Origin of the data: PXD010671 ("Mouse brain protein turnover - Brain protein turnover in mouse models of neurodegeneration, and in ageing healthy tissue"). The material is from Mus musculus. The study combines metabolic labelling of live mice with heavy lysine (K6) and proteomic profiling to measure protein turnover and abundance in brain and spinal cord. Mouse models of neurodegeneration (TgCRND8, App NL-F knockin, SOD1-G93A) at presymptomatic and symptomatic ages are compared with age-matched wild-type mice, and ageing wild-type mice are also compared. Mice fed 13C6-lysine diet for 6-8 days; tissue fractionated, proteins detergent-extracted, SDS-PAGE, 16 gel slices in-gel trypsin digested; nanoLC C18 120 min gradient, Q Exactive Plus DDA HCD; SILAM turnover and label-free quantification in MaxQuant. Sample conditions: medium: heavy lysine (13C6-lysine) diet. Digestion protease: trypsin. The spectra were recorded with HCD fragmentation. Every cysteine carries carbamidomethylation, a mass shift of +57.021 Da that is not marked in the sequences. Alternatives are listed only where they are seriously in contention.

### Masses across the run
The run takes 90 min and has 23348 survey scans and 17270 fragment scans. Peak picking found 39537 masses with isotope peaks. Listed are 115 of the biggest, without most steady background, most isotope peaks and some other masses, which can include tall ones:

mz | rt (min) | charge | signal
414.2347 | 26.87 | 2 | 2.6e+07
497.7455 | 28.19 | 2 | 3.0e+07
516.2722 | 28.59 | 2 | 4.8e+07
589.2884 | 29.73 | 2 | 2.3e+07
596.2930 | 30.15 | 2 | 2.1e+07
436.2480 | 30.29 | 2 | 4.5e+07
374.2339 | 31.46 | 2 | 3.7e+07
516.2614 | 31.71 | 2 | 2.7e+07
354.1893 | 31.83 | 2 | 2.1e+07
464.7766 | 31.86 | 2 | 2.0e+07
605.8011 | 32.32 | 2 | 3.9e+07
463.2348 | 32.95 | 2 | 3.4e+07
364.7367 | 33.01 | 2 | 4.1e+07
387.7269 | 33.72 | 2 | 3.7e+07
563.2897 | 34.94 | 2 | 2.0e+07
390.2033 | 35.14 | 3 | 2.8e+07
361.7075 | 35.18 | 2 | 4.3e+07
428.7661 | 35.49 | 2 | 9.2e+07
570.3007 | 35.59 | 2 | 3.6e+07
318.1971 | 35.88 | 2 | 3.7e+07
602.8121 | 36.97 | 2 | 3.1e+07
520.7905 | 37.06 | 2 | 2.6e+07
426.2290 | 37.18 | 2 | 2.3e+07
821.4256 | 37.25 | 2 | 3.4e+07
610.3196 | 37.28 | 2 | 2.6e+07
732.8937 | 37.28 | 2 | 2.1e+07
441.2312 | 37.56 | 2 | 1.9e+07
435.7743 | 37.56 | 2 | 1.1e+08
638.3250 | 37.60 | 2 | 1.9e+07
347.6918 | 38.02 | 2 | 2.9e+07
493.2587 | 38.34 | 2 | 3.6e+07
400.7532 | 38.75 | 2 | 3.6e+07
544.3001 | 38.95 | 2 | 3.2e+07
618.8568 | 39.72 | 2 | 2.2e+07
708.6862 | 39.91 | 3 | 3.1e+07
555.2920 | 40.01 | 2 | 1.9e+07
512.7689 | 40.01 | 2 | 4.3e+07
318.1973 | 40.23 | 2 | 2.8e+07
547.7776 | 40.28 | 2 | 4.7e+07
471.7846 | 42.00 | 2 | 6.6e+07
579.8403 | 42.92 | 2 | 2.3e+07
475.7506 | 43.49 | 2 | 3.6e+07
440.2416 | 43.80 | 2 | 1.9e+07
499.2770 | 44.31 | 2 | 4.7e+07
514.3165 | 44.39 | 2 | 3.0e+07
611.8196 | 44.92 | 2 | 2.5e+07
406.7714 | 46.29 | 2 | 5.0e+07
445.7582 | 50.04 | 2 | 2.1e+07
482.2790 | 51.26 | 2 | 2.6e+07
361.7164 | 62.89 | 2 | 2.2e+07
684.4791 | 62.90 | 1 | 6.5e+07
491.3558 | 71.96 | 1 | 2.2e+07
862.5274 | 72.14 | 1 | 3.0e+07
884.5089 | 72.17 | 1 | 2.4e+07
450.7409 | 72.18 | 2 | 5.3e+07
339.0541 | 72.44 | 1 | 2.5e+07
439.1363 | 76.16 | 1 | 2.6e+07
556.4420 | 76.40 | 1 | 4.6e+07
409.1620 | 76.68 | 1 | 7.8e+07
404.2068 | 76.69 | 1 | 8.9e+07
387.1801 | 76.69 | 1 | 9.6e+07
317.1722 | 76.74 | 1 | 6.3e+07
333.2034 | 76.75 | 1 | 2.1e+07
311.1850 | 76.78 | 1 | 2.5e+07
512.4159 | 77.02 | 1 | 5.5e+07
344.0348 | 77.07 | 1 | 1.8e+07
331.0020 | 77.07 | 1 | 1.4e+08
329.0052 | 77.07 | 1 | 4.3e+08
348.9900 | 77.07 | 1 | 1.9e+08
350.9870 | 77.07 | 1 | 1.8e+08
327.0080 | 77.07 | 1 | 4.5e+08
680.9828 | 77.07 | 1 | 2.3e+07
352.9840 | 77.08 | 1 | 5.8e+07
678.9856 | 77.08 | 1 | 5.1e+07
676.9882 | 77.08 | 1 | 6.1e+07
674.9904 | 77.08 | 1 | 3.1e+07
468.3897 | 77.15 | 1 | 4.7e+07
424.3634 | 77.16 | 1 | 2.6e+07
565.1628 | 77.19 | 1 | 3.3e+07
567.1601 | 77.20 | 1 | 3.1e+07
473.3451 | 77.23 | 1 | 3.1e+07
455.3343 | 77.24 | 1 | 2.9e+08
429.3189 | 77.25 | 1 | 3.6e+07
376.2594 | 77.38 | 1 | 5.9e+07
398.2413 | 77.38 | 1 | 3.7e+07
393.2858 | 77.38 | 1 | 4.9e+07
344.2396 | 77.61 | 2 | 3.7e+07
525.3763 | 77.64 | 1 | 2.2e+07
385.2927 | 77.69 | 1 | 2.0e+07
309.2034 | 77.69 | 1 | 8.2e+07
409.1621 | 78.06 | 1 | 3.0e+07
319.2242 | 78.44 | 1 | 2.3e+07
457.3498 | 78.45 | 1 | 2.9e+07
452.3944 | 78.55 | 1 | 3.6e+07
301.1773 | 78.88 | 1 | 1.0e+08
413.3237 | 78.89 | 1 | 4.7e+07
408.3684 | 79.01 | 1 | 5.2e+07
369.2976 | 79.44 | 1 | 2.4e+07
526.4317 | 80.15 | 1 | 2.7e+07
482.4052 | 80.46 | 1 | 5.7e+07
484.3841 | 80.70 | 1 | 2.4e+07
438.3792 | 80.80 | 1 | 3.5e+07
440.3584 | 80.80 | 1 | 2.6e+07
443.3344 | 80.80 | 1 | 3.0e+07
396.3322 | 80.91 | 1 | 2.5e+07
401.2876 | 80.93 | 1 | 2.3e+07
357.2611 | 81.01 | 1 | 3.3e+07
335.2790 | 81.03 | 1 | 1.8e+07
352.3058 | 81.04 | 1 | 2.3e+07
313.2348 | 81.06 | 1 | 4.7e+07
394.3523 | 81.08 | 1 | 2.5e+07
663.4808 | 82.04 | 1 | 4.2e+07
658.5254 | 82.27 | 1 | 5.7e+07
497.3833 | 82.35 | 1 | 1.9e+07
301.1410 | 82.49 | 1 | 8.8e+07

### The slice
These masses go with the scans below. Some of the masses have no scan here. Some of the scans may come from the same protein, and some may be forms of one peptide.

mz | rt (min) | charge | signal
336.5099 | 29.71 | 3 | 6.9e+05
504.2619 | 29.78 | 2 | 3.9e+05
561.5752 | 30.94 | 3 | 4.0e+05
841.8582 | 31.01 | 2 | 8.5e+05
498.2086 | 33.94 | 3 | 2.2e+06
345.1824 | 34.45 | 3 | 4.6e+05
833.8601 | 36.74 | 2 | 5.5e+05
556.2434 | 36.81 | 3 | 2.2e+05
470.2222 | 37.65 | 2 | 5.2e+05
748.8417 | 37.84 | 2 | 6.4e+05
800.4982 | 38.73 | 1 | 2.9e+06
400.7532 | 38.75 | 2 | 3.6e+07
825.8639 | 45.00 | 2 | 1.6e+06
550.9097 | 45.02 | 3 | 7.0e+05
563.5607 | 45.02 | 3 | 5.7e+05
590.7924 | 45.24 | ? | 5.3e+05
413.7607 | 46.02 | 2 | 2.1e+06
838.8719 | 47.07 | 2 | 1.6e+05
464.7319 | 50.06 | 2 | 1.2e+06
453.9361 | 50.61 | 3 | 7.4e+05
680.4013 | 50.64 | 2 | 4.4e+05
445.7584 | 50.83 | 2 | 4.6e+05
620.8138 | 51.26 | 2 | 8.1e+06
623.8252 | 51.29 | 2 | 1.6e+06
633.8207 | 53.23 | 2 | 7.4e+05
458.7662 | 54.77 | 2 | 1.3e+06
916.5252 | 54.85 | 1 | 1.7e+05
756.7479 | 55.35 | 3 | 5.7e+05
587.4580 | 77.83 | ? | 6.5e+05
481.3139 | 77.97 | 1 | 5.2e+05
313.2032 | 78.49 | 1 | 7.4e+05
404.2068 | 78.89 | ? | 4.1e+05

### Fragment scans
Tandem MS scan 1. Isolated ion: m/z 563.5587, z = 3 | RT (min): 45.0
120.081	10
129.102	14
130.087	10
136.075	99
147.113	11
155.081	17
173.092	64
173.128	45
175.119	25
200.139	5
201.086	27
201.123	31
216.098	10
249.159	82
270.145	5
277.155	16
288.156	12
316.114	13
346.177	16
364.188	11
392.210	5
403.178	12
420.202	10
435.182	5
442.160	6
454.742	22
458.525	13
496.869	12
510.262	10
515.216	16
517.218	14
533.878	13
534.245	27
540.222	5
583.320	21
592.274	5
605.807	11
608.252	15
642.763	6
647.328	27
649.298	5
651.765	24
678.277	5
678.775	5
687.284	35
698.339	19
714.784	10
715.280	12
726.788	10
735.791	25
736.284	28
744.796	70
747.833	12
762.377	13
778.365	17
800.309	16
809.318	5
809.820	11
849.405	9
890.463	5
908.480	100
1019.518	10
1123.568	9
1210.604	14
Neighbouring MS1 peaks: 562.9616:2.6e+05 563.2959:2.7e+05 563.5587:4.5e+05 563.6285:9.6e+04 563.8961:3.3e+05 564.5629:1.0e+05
Explained peaks: 175.119 y1+, 420.202 y3+, 534.245 y4+, 647.328 y5+, 778.365 y6+, 849.405 y7+, 608.252 y11++, 651.765 y12++, 687.284 y13++, 458.525 y13+++, 744.796 y14++, 496.869 y14+++, 809.318 y15++, 201.086 b2+, 316.114 b3+, 403.178 y3-NH3+, 517.218 y4-NH3+, 642.763 y12-H2O++, 678.277 y13-H2O++, 678.775 y13-NH3++, 735.791 y14-H2O++, 736.284 y14-NH3++, 800.309 y15-H2O++, 173.092 a2+, 216.098 int ASG
Interpretation: AEDASGEAAAMLNNMR with a calcium ion in place of two protons (+37.947 Da) (unlocalised) [probable, 90%]

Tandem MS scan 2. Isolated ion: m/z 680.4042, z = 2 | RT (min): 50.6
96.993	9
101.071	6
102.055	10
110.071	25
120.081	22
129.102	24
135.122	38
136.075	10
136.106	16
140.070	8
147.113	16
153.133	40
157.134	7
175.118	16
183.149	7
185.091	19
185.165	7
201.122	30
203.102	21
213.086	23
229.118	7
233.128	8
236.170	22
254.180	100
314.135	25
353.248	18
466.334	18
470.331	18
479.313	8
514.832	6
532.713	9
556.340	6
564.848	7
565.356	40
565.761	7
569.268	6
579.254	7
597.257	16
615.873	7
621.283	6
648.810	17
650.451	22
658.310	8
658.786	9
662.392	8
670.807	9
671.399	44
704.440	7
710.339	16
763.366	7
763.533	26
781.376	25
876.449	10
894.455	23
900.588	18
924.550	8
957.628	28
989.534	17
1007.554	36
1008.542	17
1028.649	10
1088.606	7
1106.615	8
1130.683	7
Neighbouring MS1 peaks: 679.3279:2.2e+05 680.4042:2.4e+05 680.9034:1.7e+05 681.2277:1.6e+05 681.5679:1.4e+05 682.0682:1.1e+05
Explained peaks: 153.133 y1+, 254.180 y2+, 353.248 y3+, 466.334 y4+, 650.451 y6+, 763.533 y7+, 900.588 y8+, 957.628 y9+, 479.313 y9++, 1028.649 y10+, 514.832 y10++, 565.356 y11++, 615.873 y12++, 597.257 b6+, 710.339 b7+, 781.376 b8+, 894.455 b9+, 1007.554 b10+, 1106.615 b11+, 135.122 y1-H2O+, 136.106 y1-NH3+, 236.170 y2-H2O+, 556.340 y11-H2O++, 213.086 b2-H2O+, 314.135 b3-H2O+, 579.254 b6-H2O+, 763.366 b8-H2O+, 876.449 b9-H2O+, 989.534 b10-H2O+, 1088.606 b11-H2O+, 102.055 a1+, 203.102 a2+, 569.268 a6+, 671.399 prec-H2O++, 201.122 int VT, 110.071 Imm-H
Interpretation: ETTAGHLALLVTK[+6.0201] [confident, 99%]

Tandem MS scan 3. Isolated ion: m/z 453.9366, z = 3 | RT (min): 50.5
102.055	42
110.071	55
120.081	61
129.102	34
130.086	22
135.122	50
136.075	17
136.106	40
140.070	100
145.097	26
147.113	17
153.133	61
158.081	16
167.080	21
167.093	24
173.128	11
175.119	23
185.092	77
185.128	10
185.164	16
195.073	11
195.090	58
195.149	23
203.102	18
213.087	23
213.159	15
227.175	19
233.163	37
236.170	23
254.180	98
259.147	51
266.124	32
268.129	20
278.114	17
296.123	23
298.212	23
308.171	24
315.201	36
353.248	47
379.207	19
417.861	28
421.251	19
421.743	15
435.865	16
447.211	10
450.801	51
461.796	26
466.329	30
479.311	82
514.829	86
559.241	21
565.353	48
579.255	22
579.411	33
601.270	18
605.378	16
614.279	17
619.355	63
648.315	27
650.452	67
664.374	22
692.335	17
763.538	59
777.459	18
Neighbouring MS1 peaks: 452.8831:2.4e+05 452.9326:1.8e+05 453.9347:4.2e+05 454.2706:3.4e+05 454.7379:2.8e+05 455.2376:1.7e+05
The same neutral mass as scan 2, in a different charge state and at about the same time. Recurring here: that scan's y2+, y3+, y4+, y6+, y7+, y9++, y10++ and y11++.
Explained peaks: 153.133 y1+, 254.180 y2+, 353.248 y3+, 466.329 y4+, 579.411 y5+, 650.452 y6+, 763.538 y7+, 450.801 y8++, 479.311 y9++, 514.829 y10++, 565.353 y11++, 135.122 y1-H2O+, 136.106 y1-NH3+, 236.170 y2-H2O+, 213.087 b2-H2O+, 579.255 b6-H2O+, 692.335 b7-H2O+, 102.055 a1+, 203.102 a2+, 185.128 int LA, 185.164 int LV-CO, 213.159 int LV, 227.175 int LL, 266.124 int AGH, 298.212 int LAL, 308.171 int GHL, 379.207 int AGHL, 110.071 Imm-H
Interpretation: ETTAGHLALLVTK[+6.0201] [confident, 99%]

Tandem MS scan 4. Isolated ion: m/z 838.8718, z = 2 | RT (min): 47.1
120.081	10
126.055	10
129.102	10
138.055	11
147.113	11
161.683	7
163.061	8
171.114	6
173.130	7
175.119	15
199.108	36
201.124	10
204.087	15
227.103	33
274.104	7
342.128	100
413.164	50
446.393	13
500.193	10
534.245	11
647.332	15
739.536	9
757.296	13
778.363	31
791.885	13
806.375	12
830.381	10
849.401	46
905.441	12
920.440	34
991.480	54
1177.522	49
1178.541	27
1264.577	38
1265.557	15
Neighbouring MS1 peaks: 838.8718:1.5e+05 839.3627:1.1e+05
Against scan 1, the neutral mass is about 11.93 Da lighter. The peaks in common include scan 1's y1+, y4+, y5+, y6+ and y7+.
Explained peaks: 175.119 y1+, 534.245 y4+, 647.332 y5+, 778.363 y6+, 849.401 y7+, 920.440 y8+, 991.480 y9+, 1177.522 y11+, 1264.577 y12+, 227.103 b2+, 342.128 b3+, 413.164 b4+, 500.193 b5+, 757.296 b8+, 199.108 a2+, 274.104 int DAS
Interpretation: [+26.0157]-AEDASGEAAAMLNNMR [probable, 90%]

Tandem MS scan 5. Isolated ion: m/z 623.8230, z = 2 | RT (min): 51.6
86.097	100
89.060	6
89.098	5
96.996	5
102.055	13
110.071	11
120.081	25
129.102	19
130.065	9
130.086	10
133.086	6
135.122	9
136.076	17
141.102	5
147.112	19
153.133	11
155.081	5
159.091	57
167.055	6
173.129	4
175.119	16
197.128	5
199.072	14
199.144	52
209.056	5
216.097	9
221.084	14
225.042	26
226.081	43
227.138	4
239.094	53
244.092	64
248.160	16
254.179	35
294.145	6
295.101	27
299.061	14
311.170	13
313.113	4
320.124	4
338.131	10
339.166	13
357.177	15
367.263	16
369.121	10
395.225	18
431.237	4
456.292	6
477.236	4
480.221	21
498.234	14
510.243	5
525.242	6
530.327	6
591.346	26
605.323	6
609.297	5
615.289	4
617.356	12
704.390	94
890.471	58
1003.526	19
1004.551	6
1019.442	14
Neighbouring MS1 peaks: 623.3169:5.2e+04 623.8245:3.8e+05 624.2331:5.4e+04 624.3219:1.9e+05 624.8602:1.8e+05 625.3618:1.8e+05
Explained peaks: 153.133 y1+, 254.179 y2+, 367.263 y3+, 530.327 y4+, 617.356 y5+, 704.390 y6+, 890.471 y7+, 244.092 b2+, 357.177 b3+, 135.122 y1-H2O+, 226.081 b2-H2O+, 339.166 b3-H2O+, 525.242 b4-H2O+, 102.055 a1+, 216.097 a2+, 320.124 int SSY-H2O, 338.131 int SSY, 86.097 Imm-L/I, 136.076 Imm-Y, 159.091 Imm-W
Interpretation: ENLWSSYLTK[+6.0201] [confident, 99%]

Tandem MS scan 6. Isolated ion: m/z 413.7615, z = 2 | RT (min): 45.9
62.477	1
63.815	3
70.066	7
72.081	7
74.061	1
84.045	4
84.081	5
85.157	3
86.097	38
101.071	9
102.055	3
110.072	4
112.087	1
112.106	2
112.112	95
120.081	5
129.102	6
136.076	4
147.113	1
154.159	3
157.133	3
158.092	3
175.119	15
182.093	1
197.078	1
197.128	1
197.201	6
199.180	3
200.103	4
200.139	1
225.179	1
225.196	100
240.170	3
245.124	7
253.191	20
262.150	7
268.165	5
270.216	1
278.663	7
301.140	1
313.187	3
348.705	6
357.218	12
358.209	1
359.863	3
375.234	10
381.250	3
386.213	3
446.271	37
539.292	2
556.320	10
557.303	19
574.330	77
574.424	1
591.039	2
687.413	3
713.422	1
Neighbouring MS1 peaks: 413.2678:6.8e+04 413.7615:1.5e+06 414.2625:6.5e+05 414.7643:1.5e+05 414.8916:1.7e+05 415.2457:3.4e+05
Explained peaks: 175.119 y1+, 262.150 y2+, 375.234 y3+, 446.271 y4+, 574.330 y5+, 687.413 y6+, 253.191 b2+, 381.250 b3+, 158.092 y1-NH3+, 245.124 y2-NH3+, 358.209 y3-NH3+, 556.320 y5-H2O+, 557.303 y5-NH3+, 278.663 y5-H2O++, 112.112 a1+, 225.196 a2+, 200.103 int QA, 313.187 int LQA, 84.045 Imm-Q-NH3, 86.097 Imm-L/I, 101.071 Imm-Q, 112.087 Imm-R-NH3
Interpretation: [+26.0157]-LLQAISR [probable, 85%]; another sequence or form [unlikely, 15%]

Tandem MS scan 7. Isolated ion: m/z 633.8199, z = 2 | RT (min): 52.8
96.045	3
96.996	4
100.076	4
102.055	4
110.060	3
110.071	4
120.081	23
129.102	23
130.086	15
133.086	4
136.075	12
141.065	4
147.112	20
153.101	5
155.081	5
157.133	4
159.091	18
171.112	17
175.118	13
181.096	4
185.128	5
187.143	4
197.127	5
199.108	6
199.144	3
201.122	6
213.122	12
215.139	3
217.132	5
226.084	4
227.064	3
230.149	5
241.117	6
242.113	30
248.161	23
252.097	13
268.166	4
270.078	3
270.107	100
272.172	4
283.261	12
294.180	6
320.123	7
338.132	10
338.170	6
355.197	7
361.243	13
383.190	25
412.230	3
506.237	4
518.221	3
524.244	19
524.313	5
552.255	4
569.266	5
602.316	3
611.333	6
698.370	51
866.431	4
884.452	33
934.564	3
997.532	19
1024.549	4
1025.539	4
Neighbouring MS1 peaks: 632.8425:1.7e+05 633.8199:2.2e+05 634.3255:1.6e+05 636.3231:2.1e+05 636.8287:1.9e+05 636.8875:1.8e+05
Explained peaks: 147.112 y1+, 248.161 y2+, 361.243 y3+, 524.313 y4+, 611.333 y5+, 698.370 y6+, 884.452 y7+, 997.532 y8+, 270.107 b2+, 383.190 b3+, 569.266 b4+, 129.102 y1-H2O+, 130.086 y1-NH3+, 230.149 y2-H2O+, 866.431 y7-H2O+, 252.097 b2-H2O+, 242.113 a2+, 355.197 a3+, 187.143 int LT-CO, 197.127 int LT-H2O, 215.139 int LT, 320.123 int SSY-H2O, 338.132 int SSY, 102.055 Imm-E, 136.075 Imm-Y, 159.091 Imm-W
Interpretation: [+26.0157]-ENLWSSYLTK [probable, 90%]

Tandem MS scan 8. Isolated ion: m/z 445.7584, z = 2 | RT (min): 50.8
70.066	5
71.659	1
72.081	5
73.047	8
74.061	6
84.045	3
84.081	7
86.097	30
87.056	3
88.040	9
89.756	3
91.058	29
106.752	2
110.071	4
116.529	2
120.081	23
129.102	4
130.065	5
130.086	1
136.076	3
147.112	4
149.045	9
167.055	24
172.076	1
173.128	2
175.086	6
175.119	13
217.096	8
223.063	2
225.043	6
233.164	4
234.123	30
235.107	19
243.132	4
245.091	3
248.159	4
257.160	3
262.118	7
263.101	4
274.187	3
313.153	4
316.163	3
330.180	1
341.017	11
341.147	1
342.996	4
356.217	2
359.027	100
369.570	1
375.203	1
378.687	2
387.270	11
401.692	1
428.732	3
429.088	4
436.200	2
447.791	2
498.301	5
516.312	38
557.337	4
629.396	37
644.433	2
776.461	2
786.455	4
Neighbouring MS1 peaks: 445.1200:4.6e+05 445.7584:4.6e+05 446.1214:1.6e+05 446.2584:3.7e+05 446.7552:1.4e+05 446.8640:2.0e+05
Explained peaks: 175.119 y1+, 274.187 y2+, 387.270 y3+, 516.312 y4+, 629.396 y5+, 776.461 y6+, 262.118 b2+, 375.203 b3+, 257.160 y2-NH3+, 498.301 y4-H2O+, 245.091 b2-NH3+, 87.056 a1+, 234.123 a2+, 356.217 int IEL, 72.081 Imm-V, 84.045 Imm-E-H2O, 86.097 Imm-L/I, 120.081 Imm-F
Interpretation: NFIELVR [confident, 99%]

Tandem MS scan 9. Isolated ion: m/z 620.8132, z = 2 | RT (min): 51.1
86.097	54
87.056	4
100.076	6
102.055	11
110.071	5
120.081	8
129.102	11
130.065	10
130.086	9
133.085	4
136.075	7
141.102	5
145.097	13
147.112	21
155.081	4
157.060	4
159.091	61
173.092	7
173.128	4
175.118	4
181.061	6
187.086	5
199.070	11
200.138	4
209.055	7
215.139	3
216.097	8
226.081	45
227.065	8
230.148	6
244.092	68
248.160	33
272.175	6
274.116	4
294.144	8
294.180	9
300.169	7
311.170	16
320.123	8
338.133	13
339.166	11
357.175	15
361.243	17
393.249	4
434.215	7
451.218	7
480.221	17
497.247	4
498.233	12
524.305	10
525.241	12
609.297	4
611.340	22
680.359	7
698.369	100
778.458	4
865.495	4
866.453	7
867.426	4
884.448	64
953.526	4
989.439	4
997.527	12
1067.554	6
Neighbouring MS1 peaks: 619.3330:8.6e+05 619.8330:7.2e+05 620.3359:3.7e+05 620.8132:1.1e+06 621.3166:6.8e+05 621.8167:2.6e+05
Against scan 5, this peptide measures about 6.02 Da lighter. Recurring here: scan 5's b2+ and b3+. Moved by the same mass: scan 5's y1+ to 147.112, y2+ to 248.160, y3+ to 361.243, y4+ to 524.305, y5+ to 611.340.
Explained peaks: 147.112 y1+, 248.160 y2+, 361.243 y3+, 524.305 y4+, 611.340 y5+, 698.369 y6+, 884.448 y7+, 997.527 y8+, 244.092 b2+, 357.175 b3+, 129.102 y1-H2O+, 130.086 y1-NH3+, 230.148 y2-H2O+, 680.359 y6-H2O+, 867.426 y7-NH3+, 434.215 y7-NH3++, 226.081 b2-H2O+, 227.065 b2-NH3+, 339.166 b3-H2O+, 525.241 b4-H2O+, 102.055 a1+, 216.097 a2+, 215.139 int LT, 272.175 int LW-CO, 274.116 int WS, 300.169 int LW, 320.123 int SSY-H2O, 338.133 int SSY, 451.218 int SSYL, 86.097 Imm-L/I, 87.056 Imm-N, 136.075 Imm-Y, 159.091 Imm-W
Interpretation: ENLWSSYLTK [confident, 99%]

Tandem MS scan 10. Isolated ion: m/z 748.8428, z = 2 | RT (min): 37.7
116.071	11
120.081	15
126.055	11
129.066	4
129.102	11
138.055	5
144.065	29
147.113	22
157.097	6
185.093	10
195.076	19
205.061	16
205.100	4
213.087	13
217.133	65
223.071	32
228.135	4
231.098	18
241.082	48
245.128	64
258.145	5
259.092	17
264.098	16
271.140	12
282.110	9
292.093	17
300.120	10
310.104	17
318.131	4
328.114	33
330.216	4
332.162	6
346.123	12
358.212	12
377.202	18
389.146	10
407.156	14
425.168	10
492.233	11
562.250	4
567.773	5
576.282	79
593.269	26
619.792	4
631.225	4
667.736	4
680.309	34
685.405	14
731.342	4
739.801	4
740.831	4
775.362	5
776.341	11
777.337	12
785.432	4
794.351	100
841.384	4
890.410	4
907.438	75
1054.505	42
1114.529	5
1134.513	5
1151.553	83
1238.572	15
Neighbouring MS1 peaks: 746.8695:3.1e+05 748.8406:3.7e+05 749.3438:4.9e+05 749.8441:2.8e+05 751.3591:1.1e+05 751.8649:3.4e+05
Explained peaks: 147.113 y1+, 377.202 y3+, 492.233 y4+, 593.269 y5+, 680.309 y6+, 794.351 y7+, 907.438 y8+, 1054.505 y9+, 1151.553 y10+, 576.282 y10++, 619.792 y11++, 259.092 b2+, 346.123 b3+, 129.102 y1-H2O+, 258.145 y2-H2O+, 776.341 y7-H2O+, 890.410 y8-NH3+, 567.773 y10-NH3++, 241.082 b2-H2O+, 328.114 b3-H2O+, 425.168 b4-H2O+, 144.065 a1+, 231.098 a2+, 318.131 a3+, 157.097 int SP-CO, 185.093 int SP, 217.133 int PF-CO, 228.135 int IN, 245.128 int PF, 332.162 int SPF, 358.212 int PFI, 120.081 Imm-F
Interpretation: [+42.0106]-ESSPFINSTDTEK [probable, 85%]; another sequence or form [unlikely, 15%]

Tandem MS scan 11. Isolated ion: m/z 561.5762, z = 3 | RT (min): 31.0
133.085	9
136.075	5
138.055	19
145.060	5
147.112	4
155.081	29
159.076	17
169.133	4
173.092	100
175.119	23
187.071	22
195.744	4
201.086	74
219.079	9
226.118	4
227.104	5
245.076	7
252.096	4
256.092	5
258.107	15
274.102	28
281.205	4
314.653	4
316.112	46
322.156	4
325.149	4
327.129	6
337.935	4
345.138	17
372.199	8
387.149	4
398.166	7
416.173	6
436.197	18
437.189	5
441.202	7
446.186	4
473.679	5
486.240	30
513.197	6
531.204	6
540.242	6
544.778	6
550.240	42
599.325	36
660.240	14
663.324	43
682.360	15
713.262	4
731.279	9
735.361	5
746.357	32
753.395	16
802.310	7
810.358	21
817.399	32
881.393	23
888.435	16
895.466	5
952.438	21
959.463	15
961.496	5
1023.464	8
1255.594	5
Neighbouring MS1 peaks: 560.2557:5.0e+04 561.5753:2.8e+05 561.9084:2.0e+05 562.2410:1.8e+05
Compared with scan 1, this peptide measures about 5.95 Da lighter. The peaks in common include that scan's b2+, b3+ and y1+.
Explained peaks: 175.119 y1+, 322.156 y2+, 436.197 y3+, 550.240 y4+, 663.324 y5+, 810.358 y6+, 881.393 y7+, 441.202 y7++, 952.438 y8+, 1023.464 y9+, 201.086 b2+, 316.112 b3+, 387.149 b4+, 531.204 b6+, 660.240 b7+, 731.279 b8+, 802.310 b9+, 372.199 y3-CH4SO+, 486.240 y4-CH4SO+, 599.325 y5-CH4SO+, 746.357 y6-CH4SO+, 817.399 y7-CH4SO+, 888.435 y8-CH4SO+, 513.197 b6-H2O+, 713.262 b8-H2O+, 173.092 a2+, 540.242 prec-CH4SO+++, 145.060 int SG, 159.076 int AS, 187.071 int DA, 219.079 int AM[+15.9949], 245.076 int ED, 256.092 int DAS-H2O, 258.107 int GEA, 274.102 int DAS, 345.138 int ASGE
Interpretation: AEDASGEAAAM[+15.9949]LNNM[+15.9949]R [confident, 99%]

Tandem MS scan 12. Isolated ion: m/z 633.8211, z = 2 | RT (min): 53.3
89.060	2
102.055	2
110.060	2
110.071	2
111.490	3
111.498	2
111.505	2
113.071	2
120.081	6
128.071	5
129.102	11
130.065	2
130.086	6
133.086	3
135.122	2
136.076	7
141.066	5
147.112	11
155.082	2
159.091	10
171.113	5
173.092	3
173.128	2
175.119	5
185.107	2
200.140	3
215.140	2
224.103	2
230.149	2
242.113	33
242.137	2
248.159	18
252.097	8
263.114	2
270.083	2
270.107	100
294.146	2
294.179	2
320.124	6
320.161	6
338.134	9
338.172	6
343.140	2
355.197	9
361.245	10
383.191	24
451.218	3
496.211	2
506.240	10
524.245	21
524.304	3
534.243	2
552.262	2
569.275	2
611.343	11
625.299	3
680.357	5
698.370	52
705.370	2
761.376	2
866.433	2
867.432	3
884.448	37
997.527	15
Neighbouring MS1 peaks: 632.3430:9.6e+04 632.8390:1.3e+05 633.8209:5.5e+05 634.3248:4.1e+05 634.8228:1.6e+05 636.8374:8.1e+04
The same precursor as scan 7. Shared peaks include scan 7's y1+, y2+, y3+, y4+, y5+, y6+, y7+ and y8+.
Explained peaks: 147.112 y1+, 248.159 y2+, 361.245 y3+, 524.304 y4+, 611.343 y5+, 698.370 y6+, 884.448 y7+, 997.527 y8+, 270.107 b2+, 383.191 b3+, 569.275 b4+, 129.102 y1-H2O+, 130.086 y1-NH3+, 230.149 y2-H2O+, 680.357 y6-H2O+, 866.433 y7-H2O+, 252.097 b2-H2O+, 128.071 a1+, 242.113 a2+, 355.197 a3+, 215.140 int LT, 320.124 int SSY-H2O, 338.134 int SSY, 451.218 int SSYL, 102.055 Imm-E, 136.076 Imm-Y, 159.091 Imm-W
Interpretation: [+26.0157]-ENLWSSYLTK [probable, 90%]

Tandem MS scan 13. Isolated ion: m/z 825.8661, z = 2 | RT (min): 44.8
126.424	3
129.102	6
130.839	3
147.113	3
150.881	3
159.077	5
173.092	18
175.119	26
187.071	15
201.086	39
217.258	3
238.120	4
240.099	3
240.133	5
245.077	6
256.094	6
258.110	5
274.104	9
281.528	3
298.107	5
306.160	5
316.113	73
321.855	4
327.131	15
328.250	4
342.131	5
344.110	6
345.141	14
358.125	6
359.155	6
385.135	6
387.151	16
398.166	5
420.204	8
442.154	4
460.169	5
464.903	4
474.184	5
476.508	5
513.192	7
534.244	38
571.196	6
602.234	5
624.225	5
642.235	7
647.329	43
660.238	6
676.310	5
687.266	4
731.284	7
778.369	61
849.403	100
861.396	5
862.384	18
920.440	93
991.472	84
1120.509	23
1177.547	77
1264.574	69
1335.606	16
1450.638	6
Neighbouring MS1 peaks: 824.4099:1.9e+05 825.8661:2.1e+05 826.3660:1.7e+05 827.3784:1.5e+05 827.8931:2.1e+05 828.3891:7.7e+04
Against scan 4, this peptide measures about 26.01 Da lighter. Shared peaks include scan 4's y4+, y5+, y6+, y7+, y8+, y9+, y11+ and y12+. Moved by the same mass: scan 4's b2+ to 201.086, b3+ to 316.113, b4+ to 387.151, b5+ to 474.184, b8+ to 731.284.
Explained peaks: 175.119 y1+, 306.160 y2+, 420.204 y3+, 534.244 y4+, 647.329 y5+, 778.369 y6+, 849.403 y7+, 920.440 y8+, 991.472 y9+, 1120.509 y10+, 1177.547 y11+, 1264.574 y12+, 1335.606 y13+, 1450.638 y14+, 201.086 b2+, 316.113 b3+, 387.151 b4+, 474.184 b5+, 660.238 b7+, 731.284 b8+, 298.107 b3-H2O+, 513.192 b6-H2O+, 642.235 b7-H2O+, 173.092 a2+, 359.155 a4+, 159.077 int AS, 187.071 int DA, 240.099 int GEA-H2O, 245.077 int ED, 256.094 int DAS-H2O, 258.110 int GEA, 274.104 int DAS, 345.141 int ASGE
Interpretation: AEDASGEAAAMLNNMR [confident, 99%]

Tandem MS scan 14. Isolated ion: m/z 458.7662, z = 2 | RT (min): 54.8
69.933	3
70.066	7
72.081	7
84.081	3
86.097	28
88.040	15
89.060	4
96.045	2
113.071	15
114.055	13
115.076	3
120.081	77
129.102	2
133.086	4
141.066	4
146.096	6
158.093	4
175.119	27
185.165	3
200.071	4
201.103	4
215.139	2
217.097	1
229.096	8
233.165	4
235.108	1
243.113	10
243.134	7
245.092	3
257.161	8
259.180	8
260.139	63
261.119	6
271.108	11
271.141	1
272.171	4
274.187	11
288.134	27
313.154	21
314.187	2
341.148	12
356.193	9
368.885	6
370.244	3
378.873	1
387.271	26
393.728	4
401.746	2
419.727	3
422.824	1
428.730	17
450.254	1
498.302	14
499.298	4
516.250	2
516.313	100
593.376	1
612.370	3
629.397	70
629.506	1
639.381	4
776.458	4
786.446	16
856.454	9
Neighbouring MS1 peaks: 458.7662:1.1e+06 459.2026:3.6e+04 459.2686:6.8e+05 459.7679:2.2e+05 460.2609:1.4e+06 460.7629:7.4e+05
Relative to scan 8, this peptide measures about 26.02 Da heavier. Recurring here: scan 8's y1+, y2+, y3+, y4+, y5+ and y6+. Moved by the same mass: scan 8's b2+ to 288.134.
Explained peaks: 175.119 y1+, 274.187 y2+, 387.271 y3+, 516.313 y4+, 629.397 y5+, 776.458 y6+, 141.066 b1+, 288.134 b2+, 158.093 y1-NH3+, 257.161 y2-NH3+, 370.244 y3-NH3+, 498.302 y4-H2O+, 612.370 y5-NH3+, 271.108 b2-NH3+, 113.071 a1+, 260.139 a2+, 450.254 prec-NH3++, 215.139 int IE-CO, 243.134 int IE, 72.081 Imm-V, 86.097 Imm-L/I, 120.081 Imm-F
Interpretation: [+26.0157]-NFIELVR [probable, 85%]; another sequence or form [unlikely, 15%]

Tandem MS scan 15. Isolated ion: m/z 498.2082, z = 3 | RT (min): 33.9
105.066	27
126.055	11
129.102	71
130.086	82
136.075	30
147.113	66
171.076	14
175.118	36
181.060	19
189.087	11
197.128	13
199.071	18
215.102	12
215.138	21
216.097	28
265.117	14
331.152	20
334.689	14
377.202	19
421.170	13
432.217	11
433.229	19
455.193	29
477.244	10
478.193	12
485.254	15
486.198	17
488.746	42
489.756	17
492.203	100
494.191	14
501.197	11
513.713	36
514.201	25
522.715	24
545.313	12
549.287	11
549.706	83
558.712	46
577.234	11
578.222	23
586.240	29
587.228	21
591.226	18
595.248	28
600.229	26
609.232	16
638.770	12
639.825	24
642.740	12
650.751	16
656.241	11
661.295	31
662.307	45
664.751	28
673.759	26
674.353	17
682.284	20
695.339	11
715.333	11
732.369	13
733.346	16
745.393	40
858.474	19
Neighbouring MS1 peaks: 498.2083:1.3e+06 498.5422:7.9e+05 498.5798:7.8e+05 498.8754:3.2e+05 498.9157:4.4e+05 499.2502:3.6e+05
Explained peaks: 147.113 y1+, 377.202 y3+, 595.248 y10++, 638.770 y11++, 682.284 y12++, 455.193 y12+++, 129.102 y1-H2O+, 130.086 y1-NH3+, 199.071 b2-H2O+, 189.087 a2+, 492.203 prec-H2O+++
Interpretation: ESSPFINSTDTEK and a calcium ion in place of two protons (+37.947 Da), position not fixed by the fragments [possible, 40%]; another sequence or form [possible, 60%]

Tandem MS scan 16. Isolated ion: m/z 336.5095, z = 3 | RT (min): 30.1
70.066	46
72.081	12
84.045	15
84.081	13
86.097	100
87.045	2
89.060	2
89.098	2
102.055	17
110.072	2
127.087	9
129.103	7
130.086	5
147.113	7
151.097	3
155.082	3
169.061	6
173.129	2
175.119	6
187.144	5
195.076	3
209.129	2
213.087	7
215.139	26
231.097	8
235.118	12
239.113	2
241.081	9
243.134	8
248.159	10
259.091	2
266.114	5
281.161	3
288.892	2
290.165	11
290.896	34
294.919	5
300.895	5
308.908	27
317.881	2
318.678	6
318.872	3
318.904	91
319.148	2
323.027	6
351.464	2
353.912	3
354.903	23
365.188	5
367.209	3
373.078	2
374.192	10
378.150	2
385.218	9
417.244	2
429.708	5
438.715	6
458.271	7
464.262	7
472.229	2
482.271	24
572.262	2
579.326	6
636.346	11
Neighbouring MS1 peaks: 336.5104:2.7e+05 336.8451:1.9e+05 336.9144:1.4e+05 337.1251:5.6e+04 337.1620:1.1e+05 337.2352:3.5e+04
Explained peaks: 147.113 y1+, 248.159 y2+, 385.218 y3+, 482.271 y4+, 579.326 y5+, 290.165 y5++, 636.346 y6+, 318.678 y6++, 243.134 b2+, 129.103 y1-H2O+, 130.086 y1-NH3+, 367.209 y3-H2O+, 464.262 y4-H2O+, 281.161 y5-H2O++, 374.192 y7-H2O++, 438.715 y8-H2O++, 215.139 a2+, 127.087 int GP-CO, 155.082 int GP, 231.097 int EE-CO, 235.118 int PH, 239.113 int HT, 241.081 int EE-H2O, 259.091 int EE, 70.066 Imm-P, 84.045 Imm-E-H2O, 84.081 Imm-K-NH3, 86.097 Imm-L/I, 102.055 Imm-E, 110.072 Imm-H
Interpretation: LEEGPPHTK [confident, 99%]

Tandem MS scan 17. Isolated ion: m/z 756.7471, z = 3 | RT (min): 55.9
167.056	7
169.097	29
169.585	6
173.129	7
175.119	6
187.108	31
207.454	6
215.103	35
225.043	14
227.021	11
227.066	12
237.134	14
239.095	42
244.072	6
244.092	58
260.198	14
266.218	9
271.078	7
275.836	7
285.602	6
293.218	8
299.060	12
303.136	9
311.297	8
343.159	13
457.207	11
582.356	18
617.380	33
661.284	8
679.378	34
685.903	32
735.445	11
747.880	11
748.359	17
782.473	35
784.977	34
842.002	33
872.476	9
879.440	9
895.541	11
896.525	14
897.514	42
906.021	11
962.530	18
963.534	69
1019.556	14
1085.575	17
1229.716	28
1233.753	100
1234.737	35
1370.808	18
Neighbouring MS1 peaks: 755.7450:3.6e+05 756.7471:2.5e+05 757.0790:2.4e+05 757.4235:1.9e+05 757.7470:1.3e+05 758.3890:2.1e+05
Explained peaks: 266.218 y2+, 582.356 y5+, 782.473 y7+, 1233.753 y11+, 617.380 y11++, 1370.808 y12+, 685.903 y12++, 735.445 y13++, 784.977 y14++, 842.002 y15++, 906.021 y16++, 963.534 y17++, 215.103 b2+, 343.159 b3+, 897.514 y16-NH3++, 187.108 a2+, 237.134 int VH, 244.092 int DQ, 457.207 int DQNV
Interpretation: VDQDQNVVHPQLLSLTSQLK[+6.0201] [confident, 99%]

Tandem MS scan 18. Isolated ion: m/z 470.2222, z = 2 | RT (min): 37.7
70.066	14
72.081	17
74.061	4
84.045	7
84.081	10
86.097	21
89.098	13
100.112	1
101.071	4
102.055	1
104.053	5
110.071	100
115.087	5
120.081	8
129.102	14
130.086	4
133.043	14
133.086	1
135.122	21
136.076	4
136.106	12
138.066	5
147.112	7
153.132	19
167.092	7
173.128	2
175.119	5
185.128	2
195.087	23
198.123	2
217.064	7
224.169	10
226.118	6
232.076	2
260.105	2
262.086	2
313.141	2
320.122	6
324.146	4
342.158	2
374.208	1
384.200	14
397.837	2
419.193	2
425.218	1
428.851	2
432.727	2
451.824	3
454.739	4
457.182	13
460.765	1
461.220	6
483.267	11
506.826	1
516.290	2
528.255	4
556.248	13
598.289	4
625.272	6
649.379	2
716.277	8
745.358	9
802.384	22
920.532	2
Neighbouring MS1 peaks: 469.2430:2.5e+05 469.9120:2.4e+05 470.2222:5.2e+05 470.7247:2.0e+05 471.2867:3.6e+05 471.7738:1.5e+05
Explained peaks: 153.132 y1+, 224.169 y2+, 384.200 y3+, 483.267 y4+, 598.289 y5+, 745.358 y6+, 802.384 y7+, 195.087 b2+, 342.158 b3+, 457.182 b4+, 556.248 b5+, 716.277 b6+, 135.122 y1-H2O+, 136.106 y1-NH3+, 324.146 b3-H2O+, 167.092 a2+, 528.255 a5+, 461.220 prec-H2O++, 232.076 int CA, 260.105 int VC, 320.122 int GFD, 419.193 int GFDV, 72.081 Imm-V, 110.071 Imm-H, 120.081 Imm-F, 133.043 Imm-C(cam)
Interpretation: HGFDVCAK[+6.0201] [confident, 99%]

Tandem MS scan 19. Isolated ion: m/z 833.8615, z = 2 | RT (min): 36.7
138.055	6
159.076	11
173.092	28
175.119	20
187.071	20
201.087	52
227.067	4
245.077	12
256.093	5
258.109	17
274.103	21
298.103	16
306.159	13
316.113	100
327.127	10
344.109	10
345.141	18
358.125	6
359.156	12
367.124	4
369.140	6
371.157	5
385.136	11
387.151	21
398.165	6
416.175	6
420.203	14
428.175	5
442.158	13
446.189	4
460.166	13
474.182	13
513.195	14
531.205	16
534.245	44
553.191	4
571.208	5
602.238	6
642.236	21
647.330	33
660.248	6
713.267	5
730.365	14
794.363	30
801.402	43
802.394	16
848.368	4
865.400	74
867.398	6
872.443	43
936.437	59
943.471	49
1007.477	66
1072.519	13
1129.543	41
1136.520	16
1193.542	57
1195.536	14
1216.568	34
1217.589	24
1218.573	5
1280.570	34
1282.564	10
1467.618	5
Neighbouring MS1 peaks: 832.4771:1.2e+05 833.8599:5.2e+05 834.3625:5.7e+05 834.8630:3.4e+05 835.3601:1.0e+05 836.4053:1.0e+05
Against scan 11, the neutral mass is about 16.00 Da lighter. Recurring here: that scan's b2+, b3+, b4+, b6+, b7+ and y1+. Moved by the same mass: scan 11's y2+ to 306.159, y3+ to 420.203, y4+ to 534.245, y5+ to 647.330, y6+ to 794.363.
Explained peaks: 175.119 y1+, 306.159 y2+, 420.203 y3+, 534.245 y4+, 647.330 y5+, 794.363 y6+, 865.400 y7+, 936.437 y8+, 1007.477 y9+, 1136.520 y10+, 1193.542 y11+, 1280.570 y12+, 201.087 b2+, 316.113 b3+, 387.151 b4+, 474.182 b5+, 531.205 b6+, 660.248 b7+, 730.365 y6-CH4SO+, 801.402 y7-CH4SO+, 848.368 y7-NH3+, 872.443 y8-CH4SO+, 943.471 y9-CH4SO+, 1072.519 y10-CH4SO+, 1129.543 y11-CH4SO+, 1216.568 y12-CH4SO+, 298.103 b3-H2O+, 369.140 b4-H2O+, 513.195 b6-H2O+, 642.236 b7-H2O+, 713.267 b8-H2O+, 173.092 a2+, 359.156 a4+, 446.189 a5+, 159.076 int AS, 187.071 int DA, 227.067 int ED-H2O, 245.077 int ED, 256.093 int DAS-H2O, 258.109 int GEA, 274.103 int DAS, 345.141 int ASGE
Interpretation: AEDASGEAAAM[+15.9949]LNNMR [confident, 99%]

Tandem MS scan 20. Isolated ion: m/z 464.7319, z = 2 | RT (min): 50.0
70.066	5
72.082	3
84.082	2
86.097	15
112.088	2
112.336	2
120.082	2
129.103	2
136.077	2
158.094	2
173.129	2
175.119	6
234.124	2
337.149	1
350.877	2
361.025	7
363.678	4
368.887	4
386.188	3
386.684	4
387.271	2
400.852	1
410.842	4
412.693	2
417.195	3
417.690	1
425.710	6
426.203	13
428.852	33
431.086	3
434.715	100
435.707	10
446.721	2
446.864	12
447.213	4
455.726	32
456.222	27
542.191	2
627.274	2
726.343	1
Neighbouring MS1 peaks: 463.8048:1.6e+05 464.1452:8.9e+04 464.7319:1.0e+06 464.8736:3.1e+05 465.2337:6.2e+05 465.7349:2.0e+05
Explained peaks: none
Interpretation: no confident match

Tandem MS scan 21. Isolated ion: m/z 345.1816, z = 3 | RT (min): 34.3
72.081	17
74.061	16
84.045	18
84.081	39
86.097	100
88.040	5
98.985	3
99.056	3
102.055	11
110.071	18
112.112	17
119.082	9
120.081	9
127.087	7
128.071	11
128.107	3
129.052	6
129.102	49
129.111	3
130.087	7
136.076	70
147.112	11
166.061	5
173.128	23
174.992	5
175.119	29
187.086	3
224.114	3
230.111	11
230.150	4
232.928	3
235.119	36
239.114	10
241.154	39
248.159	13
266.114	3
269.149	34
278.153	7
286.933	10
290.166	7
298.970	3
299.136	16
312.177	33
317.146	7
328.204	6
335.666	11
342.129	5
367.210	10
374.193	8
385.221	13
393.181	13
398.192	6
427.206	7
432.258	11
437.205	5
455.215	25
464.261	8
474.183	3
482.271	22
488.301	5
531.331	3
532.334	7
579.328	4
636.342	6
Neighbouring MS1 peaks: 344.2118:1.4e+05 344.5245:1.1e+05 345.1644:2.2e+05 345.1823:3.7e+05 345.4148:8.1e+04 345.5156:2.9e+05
Compared with scan 16, this peptide measures about 26.02 Da heavier. Recurring here: scan 16's y1+, y2+, y3+, y4+, y5+, y5++ and y6+. Moved by the same mass: scan 16's b2+ to 269.149.
Explained peaks: 147.112 y1+, 74.061 y1++, 248.159 y2+, 385.221 y3+, 482.271 y4+, 579.328 y5+, 290.166 y5++, 636.342 y6+, 269.149 b2+, 398.192 b3+, 455.215 b4+, 129.102 y1-H2O+, 130.087 y1-NH3+, 230.150 y2-H2O+, 367.210 y3-H2O+, 464.261 y4-H2O+, 374.193 y7-H2O++, 437.205 b4-H2O+, 112.112 a1+, 241.154 a2+, 235.119 int PH, 239.114 int HT, 84.045 Imm-E-H2O, 84.081 Imm-K-NH3, 86.097 Imm-L/I, 102.055 Imm-E, 110.071 Imm-H
Interpretation: [+26.0157]-LEEGPPHTK [probable, 90%]

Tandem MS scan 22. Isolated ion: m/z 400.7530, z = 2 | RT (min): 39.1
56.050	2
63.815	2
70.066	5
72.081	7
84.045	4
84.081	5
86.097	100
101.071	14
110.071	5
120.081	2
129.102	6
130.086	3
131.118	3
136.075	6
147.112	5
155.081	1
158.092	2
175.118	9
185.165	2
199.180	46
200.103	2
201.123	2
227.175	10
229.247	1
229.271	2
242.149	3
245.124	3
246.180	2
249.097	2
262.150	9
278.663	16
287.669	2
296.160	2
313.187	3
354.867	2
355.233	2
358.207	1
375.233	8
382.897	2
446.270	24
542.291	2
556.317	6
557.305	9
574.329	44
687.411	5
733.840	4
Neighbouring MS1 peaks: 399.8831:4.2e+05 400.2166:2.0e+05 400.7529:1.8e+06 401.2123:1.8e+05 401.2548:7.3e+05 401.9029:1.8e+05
Compared with scan 6, the neutral mass is about 26.02 Da lighter. Shared peaks include that scan's y1+, y2+, y3+, y4+, y5+ and y6+. Shifted by that mass: that scan's b2+ to 227.175, b3+ to 355.233.
Explained peaks: 175.118 y1+, 262.150 y2+, 375.233 y3+, 446.270 y4+, 574.329 y5+, 287.669 y5++, 687.411 y6+, 227.175 b2+, 355.233 b3+, 158.092 y1-NH3+, 245.124 y2-NH3+, 358.207 y3-NH3+, 556.317 y5-H2O+, 557.305 y5-NH3+, 278.663 y5-H2O++, 199.180 a2+, 200.103 int QA, 201.123 int IS, 242.149 int LQ, 313.187 int LQA, 84.045 Imm-Q-NH3, 86.097 Imm-L/I, 101.071 Imm-Q
Interpretation: LLQAISR [confident, 99%]

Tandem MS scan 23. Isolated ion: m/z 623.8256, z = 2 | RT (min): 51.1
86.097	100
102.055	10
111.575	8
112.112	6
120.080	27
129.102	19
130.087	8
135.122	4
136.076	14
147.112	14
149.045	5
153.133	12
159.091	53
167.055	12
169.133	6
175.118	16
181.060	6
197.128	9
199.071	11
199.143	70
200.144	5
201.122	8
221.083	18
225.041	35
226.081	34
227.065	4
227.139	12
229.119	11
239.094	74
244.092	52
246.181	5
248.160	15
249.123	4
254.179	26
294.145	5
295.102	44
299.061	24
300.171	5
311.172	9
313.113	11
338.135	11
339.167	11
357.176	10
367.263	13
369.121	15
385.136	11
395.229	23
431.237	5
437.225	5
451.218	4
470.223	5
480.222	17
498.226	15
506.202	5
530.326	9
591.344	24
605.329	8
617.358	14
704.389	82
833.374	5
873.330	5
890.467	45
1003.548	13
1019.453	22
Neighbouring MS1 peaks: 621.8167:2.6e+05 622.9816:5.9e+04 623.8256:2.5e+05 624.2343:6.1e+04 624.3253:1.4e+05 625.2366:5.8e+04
The same precursor as scan 5. Recurring here: scan 5's b3+, y1+, y2+, y3+, y4+, y5+, y6+ and y7+.
Explained peaks: 153.133 y1+, 254.179 y2+, 367.263 y3+, 530.326 y4+, 617.358 y5+, 704.389 y6+, 890.467 y7+, 1003.548 y8+, 244.092 b2+, 357.176 b3+, 135.122 y1-H2O+, 437.225 y7-NH3++, 226.081 b2-H2O+, 227.065 b2-NH3+, 339.167 b3-H2O+, 102.055 a1+, 300.171 int LW, 338.135 int SSY, 451.218 int SSYL, 86.097 Imm-L/I, 136.076 Imm-Y, 159.091 Imm-W
Interpretation: ENLWSSYLTK[+6.0201] [confident, 99%]

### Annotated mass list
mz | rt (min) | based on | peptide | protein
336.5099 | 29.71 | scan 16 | LEEGPPHTK | Slc12a5 (or a close relative)
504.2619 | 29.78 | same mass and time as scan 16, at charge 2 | LEEGPPHTK | Slc12a5 (or a close relative)
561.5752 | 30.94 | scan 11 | AEDASGEAAAM[+15.9949]LNNM[+15.9949]R | Slc12a5
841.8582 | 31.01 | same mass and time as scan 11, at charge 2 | AEDASGEAAAM[+15.9949]LNNM[+15.9949]R | Slc12a5
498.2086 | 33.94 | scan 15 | ESSPFINSTDTEK with a calcium ion in place of two protons (+37.947 Da); the site is not settled (only a guess) | Slc12a5, if the peptide is right
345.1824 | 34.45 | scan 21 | [+26.0157]-LEEGPPHTK | Slc12a5 (or a close relative)
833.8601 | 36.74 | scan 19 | AEDASGEAAAM[+15.9949]LNNMR | Slc12a5
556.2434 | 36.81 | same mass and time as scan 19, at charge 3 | AEDASGEAAAM[+15.9949]LNNMR | Slc12a5
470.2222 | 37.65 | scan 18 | HGFDVCAK[+6.0201] | Slc12a5
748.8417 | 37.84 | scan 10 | [+42.0106]-ESSPFINSTDTEK | Slc12a5
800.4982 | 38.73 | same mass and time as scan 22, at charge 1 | LLQAISR | Slc12a5 (or a close relative)
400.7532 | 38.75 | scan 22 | LLQAISR | Slc12a5 (or a close relative)
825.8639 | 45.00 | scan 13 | AEDASGEAAAMLNNMR | Slc12a5
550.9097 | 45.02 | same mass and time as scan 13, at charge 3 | AEDASGEAAAMLNNMR | Slc12a5
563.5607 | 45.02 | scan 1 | AEDASGEAAAMLNNMR, carrying a calcium ion in place of two protons (+37.947 Da) at an undetermined site | Slc12a5
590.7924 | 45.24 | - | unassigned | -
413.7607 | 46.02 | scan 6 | [+26.0157]-LLQAISR | Slc12a5 (or a close relative)
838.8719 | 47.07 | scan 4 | [+26.0157]-AEDASGEAAAMLNNMR | Slc12a5
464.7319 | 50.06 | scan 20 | unassigned | -
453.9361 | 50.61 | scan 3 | ETTAGHLALLVTK[+6.0201] | Slc12a5
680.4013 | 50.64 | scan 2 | ETTAGHLALLVTK[+6.0201] | Slc12a5
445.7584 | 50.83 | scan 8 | NFIELVR | Slc12a5
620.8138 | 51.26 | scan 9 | ENLWSSYLTK | Slc12a5
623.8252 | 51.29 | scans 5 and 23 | ENLWSSYLTK[+6.0201] | Slc12a5
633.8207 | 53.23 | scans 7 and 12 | [+26.0157]-ENLWSSYLTK | Slc12a5
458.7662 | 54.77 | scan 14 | [+26.0157]-NFIELVR | Slc12a5
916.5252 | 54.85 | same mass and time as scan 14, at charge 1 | [+26.0157]-NFIELVR | Slc12a5
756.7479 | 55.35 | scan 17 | VDQDQNVVHPQLLSLTSQLK[+6.0201] | Slc12a5
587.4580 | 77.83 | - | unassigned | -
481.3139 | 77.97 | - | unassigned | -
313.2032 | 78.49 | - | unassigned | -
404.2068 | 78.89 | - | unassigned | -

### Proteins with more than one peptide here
- Scans 1, 2, 3, 4, 5, 6, 7, 8, 9, 10, 11, 12, 13, 14, 16, 17, 18, 19, 21, 22 and 23: 9 peptides of Solute carrier family 12 member 5 (Slc12a5, Q91V14). These scans cover residues 47-59, 239-254, 320-327, 379-388, 532-538, 683-691, 703-722 and 813-832 of its 1138 residues. 2 of the peptides could also come from a close relative. Scan 15 may belong here too.